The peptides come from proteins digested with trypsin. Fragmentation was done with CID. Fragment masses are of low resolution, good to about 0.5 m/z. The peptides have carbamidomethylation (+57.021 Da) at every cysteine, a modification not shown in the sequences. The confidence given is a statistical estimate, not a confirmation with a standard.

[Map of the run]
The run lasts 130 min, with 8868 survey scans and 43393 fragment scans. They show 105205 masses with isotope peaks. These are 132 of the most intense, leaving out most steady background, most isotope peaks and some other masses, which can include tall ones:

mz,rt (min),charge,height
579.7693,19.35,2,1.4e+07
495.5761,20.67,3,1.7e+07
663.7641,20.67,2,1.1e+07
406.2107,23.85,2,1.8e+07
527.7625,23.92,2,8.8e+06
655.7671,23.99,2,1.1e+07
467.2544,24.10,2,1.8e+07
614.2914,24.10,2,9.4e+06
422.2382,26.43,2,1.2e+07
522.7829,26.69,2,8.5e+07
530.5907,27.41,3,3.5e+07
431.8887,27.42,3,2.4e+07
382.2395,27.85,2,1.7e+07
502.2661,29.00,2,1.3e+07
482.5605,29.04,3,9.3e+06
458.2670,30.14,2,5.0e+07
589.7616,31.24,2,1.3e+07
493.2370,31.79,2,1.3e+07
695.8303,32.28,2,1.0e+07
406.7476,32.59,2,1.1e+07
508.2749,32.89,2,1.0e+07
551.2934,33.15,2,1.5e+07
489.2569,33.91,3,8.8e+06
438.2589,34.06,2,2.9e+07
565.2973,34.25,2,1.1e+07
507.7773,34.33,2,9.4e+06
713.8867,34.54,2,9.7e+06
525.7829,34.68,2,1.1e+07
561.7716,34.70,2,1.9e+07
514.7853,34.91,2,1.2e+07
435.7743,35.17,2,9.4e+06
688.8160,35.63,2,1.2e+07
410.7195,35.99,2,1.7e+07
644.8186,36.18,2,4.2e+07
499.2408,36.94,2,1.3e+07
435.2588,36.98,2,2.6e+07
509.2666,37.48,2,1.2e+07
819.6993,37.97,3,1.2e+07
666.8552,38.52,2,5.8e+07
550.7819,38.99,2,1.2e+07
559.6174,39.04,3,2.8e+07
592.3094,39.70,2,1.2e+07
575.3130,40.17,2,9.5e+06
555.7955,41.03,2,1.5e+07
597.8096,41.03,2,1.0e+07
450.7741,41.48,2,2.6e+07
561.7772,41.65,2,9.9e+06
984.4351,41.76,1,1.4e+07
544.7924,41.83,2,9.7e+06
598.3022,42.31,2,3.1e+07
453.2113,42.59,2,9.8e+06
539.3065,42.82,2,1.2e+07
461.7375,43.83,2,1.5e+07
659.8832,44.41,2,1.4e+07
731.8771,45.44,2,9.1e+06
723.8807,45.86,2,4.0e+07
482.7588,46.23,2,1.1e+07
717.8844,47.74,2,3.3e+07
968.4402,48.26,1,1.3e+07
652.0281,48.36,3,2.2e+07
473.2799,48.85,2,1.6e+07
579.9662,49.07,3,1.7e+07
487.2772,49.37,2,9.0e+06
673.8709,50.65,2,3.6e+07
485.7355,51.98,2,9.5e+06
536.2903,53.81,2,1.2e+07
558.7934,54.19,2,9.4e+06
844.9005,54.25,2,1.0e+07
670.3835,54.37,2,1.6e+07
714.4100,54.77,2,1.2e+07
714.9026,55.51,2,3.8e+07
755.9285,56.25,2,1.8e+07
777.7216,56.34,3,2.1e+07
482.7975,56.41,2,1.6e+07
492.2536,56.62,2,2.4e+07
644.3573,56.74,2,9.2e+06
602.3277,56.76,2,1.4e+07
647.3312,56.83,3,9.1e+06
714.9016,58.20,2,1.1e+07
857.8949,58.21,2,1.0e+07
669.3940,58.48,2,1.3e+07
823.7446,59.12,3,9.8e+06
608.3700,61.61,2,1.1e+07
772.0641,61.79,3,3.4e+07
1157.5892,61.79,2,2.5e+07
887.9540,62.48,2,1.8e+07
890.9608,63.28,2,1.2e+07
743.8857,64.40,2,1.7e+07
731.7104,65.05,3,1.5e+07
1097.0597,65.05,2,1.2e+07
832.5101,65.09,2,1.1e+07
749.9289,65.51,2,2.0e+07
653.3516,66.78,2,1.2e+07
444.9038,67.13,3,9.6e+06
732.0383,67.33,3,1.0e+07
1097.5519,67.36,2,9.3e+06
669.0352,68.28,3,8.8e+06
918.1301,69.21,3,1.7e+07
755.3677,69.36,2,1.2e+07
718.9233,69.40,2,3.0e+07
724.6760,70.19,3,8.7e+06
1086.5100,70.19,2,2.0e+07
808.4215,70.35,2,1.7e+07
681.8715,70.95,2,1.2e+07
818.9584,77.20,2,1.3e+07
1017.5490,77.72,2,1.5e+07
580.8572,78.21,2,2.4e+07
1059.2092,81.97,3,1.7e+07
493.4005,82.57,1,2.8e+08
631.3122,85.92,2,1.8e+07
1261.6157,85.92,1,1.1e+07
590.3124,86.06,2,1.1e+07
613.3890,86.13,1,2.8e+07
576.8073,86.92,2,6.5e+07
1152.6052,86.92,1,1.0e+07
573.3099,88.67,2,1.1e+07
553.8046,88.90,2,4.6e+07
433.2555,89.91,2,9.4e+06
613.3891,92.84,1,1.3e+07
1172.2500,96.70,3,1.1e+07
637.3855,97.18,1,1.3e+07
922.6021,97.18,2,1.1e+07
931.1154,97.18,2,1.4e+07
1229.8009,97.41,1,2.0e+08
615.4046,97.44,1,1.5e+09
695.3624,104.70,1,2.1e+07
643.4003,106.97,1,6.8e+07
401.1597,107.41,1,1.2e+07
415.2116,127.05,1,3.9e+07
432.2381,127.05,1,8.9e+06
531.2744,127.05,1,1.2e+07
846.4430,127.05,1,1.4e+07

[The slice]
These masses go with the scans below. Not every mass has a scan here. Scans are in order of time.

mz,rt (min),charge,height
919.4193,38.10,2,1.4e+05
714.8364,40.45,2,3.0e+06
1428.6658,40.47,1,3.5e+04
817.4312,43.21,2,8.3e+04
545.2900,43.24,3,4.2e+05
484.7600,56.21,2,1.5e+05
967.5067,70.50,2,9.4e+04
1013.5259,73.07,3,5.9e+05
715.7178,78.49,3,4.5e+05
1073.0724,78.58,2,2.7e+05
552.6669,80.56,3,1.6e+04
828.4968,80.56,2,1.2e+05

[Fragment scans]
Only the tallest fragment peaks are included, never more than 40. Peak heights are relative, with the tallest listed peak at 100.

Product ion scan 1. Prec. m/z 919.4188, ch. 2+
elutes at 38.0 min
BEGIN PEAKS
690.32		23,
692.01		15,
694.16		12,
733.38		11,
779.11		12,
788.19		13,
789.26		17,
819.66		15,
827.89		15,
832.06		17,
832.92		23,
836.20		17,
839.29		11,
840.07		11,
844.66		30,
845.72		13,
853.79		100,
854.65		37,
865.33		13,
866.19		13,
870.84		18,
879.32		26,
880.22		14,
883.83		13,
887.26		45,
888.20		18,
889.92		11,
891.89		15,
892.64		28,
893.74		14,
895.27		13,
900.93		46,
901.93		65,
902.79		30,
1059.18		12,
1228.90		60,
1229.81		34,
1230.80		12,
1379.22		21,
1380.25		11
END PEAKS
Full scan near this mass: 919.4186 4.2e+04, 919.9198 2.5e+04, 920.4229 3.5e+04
Peptide: DSAVQETAQESTSKDEL, probability 0.90
Peak identities: y_13²⁺ at 733.38 | b_16²⁺ at 853.79

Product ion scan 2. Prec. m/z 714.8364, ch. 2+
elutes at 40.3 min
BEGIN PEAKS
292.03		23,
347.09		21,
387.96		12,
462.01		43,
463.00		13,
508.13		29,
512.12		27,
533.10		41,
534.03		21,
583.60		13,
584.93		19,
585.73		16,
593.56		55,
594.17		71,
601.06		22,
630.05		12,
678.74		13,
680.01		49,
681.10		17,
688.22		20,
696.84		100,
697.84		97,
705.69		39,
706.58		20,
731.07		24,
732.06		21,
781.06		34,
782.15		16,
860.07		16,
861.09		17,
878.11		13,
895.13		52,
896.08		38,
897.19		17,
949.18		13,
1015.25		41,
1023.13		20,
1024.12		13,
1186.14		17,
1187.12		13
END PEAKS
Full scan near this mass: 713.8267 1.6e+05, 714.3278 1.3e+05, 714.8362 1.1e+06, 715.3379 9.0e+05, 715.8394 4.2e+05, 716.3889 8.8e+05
Peptide: ELYQNTFADAEK, probability 0.99
Peak identities: y_3 at 347.09 | b_3-H2O at 387.96 | y_4 at 462.01 | y_4+i at 463.00 | y_9²⁺ at 512.12 | y_5 at 533.10 | y_10²⁺ at 594.17 | b_5-H2O at 630.05 | y_6 at 680.01 | y_6+i at 681.10 | p-H2O²⁺ at 705.69 | b_6-H2O at 731.07 | y_7 at 781.06 | y_7+i at 782.15 | b_7-H2O or y_8-NH3 at 878.11 | y_8 at 895.13 | b_8-H2O at 949.18 | y_9 at 1023.13 | y_9+i at 1024.12 | y_10 at 1186.14 | y_10+i at 1187.12

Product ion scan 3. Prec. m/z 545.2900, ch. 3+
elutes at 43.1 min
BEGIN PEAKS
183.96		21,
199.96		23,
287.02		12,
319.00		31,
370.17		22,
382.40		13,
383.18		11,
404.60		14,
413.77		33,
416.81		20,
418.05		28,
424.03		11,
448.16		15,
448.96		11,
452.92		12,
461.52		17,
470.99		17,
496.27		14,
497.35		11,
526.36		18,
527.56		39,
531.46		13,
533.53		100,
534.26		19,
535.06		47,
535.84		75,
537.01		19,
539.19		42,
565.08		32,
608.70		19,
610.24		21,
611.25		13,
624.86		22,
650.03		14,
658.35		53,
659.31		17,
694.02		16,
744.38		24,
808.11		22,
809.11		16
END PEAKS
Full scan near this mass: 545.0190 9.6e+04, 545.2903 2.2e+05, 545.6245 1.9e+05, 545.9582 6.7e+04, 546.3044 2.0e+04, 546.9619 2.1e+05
Peptide: RLLLNESNEFVGDK, probability 0.99
Peak identities: y_3 at 319.00 | b_6²⁺ at 370.17 | y_7²⁺ or b_7-H2O²⁺ at 404.60 | b_7²⁺ at 413.77 | y_4 at 418.05 | y_8²⁺ at 448.16 | b_4 at 496.27 | b_9-H2O²⁺ at 526.36 | b_9²⁺ at 535.06 | p-H2O³⁺ at 539.19 | y_5 at 565.08 | b_10²⁺ at 608.70 | b_5 at 610.24 | b_11²⁺ at 658.35 | b_13²⁺ at 744.38 | y_7 at 808.11

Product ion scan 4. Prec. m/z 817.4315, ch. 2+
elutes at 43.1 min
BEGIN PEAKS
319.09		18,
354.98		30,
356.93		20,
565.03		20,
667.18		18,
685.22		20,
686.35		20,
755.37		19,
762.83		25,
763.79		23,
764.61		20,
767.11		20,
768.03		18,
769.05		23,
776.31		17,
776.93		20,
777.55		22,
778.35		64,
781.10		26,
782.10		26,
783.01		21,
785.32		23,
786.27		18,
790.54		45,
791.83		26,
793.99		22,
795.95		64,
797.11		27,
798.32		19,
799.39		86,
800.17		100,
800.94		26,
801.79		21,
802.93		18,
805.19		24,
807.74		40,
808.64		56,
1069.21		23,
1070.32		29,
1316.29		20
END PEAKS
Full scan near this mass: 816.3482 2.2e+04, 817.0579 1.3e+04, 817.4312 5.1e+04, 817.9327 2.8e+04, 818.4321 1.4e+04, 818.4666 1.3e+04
Peptide: RLLLNESNEFVGDK, probability 0.60 or another sequence or form, probability 0.40
Peak identities: y_3 at 319.09 | p-H2O²⁺ at 808.64

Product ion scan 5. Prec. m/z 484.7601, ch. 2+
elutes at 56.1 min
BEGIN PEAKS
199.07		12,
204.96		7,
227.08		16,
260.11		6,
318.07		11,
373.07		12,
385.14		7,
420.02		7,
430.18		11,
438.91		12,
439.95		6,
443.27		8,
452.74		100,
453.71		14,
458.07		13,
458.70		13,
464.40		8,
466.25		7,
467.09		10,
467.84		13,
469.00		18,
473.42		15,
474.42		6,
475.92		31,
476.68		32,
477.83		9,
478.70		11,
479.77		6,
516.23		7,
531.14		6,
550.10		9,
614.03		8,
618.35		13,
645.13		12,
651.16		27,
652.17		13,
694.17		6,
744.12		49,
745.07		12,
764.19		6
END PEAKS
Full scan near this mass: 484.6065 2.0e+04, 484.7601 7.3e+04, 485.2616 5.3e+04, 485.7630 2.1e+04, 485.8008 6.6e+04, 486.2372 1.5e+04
Peptide: M[Oxidation]GLYDILK, probability 0.90
Peak identities: b_2 at 204.96 | y_2 at 260.11 | b_3 at 318.07 | y_3 at 373.07 | p-H2O²⁺ at 475.92 | p-NH3²⁺ at 476.68 | y_5 at 651.16 | y_5+i at 652.17 | y_6 at 764.19

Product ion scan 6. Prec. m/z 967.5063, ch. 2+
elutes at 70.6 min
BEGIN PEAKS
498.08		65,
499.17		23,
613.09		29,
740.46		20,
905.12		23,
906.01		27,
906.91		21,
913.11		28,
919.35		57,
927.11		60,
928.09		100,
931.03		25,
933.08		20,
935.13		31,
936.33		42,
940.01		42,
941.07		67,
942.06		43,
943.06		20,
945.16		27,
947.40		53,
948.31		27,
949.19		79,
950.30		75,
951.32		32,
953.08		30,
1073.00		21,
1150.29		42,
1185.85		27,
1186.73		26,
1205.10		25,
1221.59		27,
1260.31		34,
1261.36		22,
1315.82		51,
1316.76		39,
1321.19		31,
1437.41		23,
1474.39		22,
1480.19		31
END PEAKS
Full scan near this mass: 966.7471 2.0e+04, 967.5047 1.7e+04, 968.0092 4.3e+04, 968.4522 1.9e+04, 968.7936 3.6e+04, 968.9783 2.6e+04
Peptide: TM[Oxidation]VINVEYNQLDPLLR, probability 0.60 or another sequence or form, probability 0.40
Peak identities: y_4 at 498.08 | y_4+i at 499.17 | y_5 at 613.09 | y_10 at 1260.31 | y_10+i at 1261.36 | b_11 at 1321.19

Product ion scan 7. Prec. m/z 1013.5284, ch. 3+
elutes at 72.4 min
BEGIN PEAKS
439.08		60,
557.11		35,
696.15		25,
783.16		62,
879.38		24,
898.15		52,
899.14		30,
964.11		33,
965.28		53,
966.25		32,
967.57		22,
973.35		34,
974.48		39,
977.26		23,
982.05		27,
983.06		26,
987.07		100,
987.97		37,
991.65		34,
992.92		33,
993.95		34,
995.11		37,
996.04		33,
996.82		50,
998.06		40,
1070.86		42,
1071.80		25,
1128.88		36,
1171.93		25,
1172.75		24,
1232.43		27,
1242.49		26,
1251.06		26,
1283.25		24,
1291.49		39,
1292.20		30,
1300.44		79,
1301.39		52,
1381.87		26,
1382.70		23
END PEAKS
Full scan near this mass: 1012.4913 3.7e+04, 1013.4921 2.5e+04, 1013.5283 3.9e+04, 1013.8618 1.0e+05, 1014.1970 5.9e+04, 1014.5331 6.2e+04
Peptide: KTVDIPPSALAFDATTGAGTIIDSGTVYTR, probability 0.90
Peak identities: y_3 at 439.08 | b_5 at 557.11 | y_6 at 696.15 | y_7 at 783.16 | b_18²⁺ at 879.38 | y_8 at 898.15 | y_8+i at 899.14 | y_19²⁺ at 973.35 | b_22²⁺ at 1070.86 | b_23²⁺ at 1128.88 | b_24²⁺ at 1171.93 | y_25-H2O²⁺ at 1232.43 | b_26-NH3²⁺ or b_26-H2O²⁺ at 1242.49 | b_26²⁺ at 1251.06 | b_27²⁺ at 1300.44 | b_28²⁺ at 1381.87

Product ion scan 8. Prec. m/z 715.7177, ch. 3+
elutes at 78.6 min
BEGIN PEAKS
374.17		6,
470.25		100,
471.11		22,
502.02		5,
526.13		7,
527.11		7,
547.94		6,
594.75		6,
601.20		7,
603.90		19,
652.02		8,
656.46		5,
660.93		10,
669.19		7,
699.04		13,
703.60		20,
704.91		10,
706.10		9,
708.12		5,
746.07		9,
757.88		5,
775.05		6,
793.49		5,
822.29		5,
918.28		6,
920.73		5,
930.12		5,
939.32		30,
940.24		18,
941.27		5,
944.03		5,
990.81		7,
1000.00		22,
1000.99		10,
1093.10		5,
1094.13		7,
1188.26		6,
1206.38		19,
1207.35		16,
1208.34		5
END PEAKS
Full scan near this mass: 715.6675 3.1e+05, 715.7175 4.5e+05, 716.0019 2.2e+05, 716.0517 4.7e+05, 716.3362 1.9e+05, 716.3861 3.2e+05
Peptide: GTFGAQM[Oxidation]VDLGLPQIVQNLK, probability 0.90
Peak identities: y_3 at 374.17 | y_8²⁺ at 470.25 | y_4 at 502.02 | b_12-H2O²⁺ at 594.75 | y_5 at 601.20 | b_12²⁺ at 603.90 | y_12²⁺ at 669.19 | b_16²⁺ at 822.29 | y_8 at 939.32 | y_8+i at 940.24 | b_19²⁺ at 1000.00 | b_12 at 1206.38 | b_12+i at 1207.35

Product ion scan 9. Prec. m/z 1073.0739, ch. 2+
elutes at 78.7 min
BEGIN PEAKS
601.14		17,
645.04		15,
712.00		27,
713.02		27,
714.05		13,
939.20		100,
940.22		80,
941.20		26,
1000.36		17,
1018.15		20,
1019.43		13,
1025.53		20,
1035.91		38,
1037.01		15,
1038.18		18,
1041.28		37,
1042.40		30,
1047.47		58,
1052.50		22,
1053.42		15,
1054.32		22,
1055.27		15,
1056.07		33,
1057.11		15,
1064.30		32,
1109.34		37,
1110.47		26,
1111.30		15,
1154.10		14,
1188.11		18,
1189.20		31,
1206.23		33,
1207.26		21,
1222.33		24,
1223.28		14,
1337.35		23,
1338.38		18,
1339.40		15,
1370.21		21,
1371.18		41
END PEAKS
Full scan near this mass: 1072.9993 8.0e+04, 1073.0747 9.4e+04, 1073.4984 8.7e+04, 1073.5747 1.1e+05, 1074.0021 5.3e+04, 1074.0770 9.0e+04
The same neutral mass as scan 8, at another charge and at about the same time. The peaks in common include that scan's b_12, y_5 and y_8.
Peptide: GTFGAQM[Oxidation]VDLGLPQIVQNLK, probability 0.90
Peak identities: y_5 at 601.14 | y_8 at 939.20 | b_10-H2O at 1018.15 | y_9 at 1052.50 | y_9+i at 1053.42 | y_10 at 1109.34 | y_10+i at 1110.47 | b_12-NH3 at 1189.20 | b_12 at 1206.23 | b_12+i at 1207.26 | y_11 at 1222.33 | y_11+i at 1223.28 | y_12 at 1337.35 | y_12+i at 1338.38

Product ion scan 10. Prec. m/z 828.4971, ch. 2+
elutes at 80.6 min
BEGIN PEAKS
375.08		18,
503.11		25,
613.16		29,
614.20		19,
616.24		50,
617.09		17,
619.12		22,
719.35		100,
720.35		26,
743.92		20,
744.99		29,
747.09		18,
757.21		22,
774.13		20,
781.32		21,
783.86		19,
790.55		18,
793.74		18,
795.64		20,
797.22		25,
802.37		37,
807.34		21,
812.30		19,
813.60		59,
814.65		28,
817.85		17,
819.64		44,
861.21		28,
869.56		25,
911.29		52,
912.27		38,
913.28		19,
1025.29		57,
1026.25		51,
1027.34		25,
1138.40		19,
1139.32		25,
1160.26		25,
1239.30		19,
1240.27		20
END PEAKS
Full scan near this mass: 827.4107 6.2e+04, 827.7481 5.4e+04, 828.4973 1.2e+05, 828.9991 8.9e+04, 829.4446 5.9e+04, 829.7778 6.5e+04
Peptide: VFGLTINPVVLQSIR, probability 0.99
Peak identities: y_3 at 375.08 | y_4 at 503.11 | b_6-H2O at 613.16 | y_5 at 616.24 | y_5+i at 617.09 | y_7-NH3 at 797.22 | p-H2O²⁺ at 819.64 | y_8 at 911.29 | y_8+i at 912.27 | y_9 at 1025.29 | y_10 at 1138.40 | y_11 at 1239.30

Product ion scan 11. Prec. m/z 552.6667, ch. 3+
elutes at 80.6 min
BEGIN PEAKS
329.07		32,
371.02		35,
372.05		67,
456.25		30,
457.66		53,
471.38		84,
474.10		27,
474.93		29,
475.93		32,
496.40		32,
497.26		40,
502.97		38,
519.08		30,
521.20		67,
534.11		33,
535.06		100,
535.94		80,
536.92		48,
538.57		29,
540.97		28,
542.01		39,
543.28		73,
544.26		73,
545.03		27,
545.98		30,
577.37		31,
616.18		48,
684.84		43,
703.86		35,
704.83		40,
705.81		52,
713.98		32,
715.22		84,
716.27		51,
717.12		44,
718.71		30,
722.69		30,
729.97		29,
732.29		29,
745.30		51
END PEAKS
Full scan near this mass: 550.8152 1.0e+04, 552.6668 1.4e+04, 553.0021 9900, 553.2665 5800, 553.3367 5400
Peptide: VFGLTINPVVLQSIR, probability 0.90
Peak identities: y_8²⁺ at 456.25 | b_9²⁺ at 471.38 | y_4 at 502.97 | b_11²⁺ at 577.37 | y_5 at 616.18 | b_13²⁺ at 684.84 | y_6 at 715.22 | y_6+i at 716.27 | b_14-H2O²⁺ at 732.29 | b_7 at 745.30

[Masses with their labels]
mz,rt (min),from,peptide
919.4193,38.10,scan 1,DSAVQETAQESTSKDEL
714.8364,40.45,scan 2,ELYQNTFADAEK
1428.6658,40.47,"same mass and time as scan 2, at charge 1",ELYQNTFADAEK
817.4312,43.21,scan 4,RLLLNESNEFVGDK (uncertain)
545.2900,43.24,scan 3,RLLLNESNEFVGDK
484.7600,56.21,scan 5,M[Oxidation]GLYDILK
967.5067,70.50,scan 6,TM[Oxidation]VINVEYNQLDPLLR (uncertain)
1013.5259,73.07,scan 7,KTVDIPPSALAFDATTGAGTIIDSGTVYTR
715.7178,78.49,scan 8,GTFGAQM[Oxidation]VDLGLPQIVQNLK
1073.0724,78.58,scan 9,GTFGAQM[Oxidation]VDLGLPQIVQNLK
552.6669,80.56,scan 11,VFGLTINPVVLQSIR
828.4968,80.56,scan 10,VFGLTINPVVLQSIR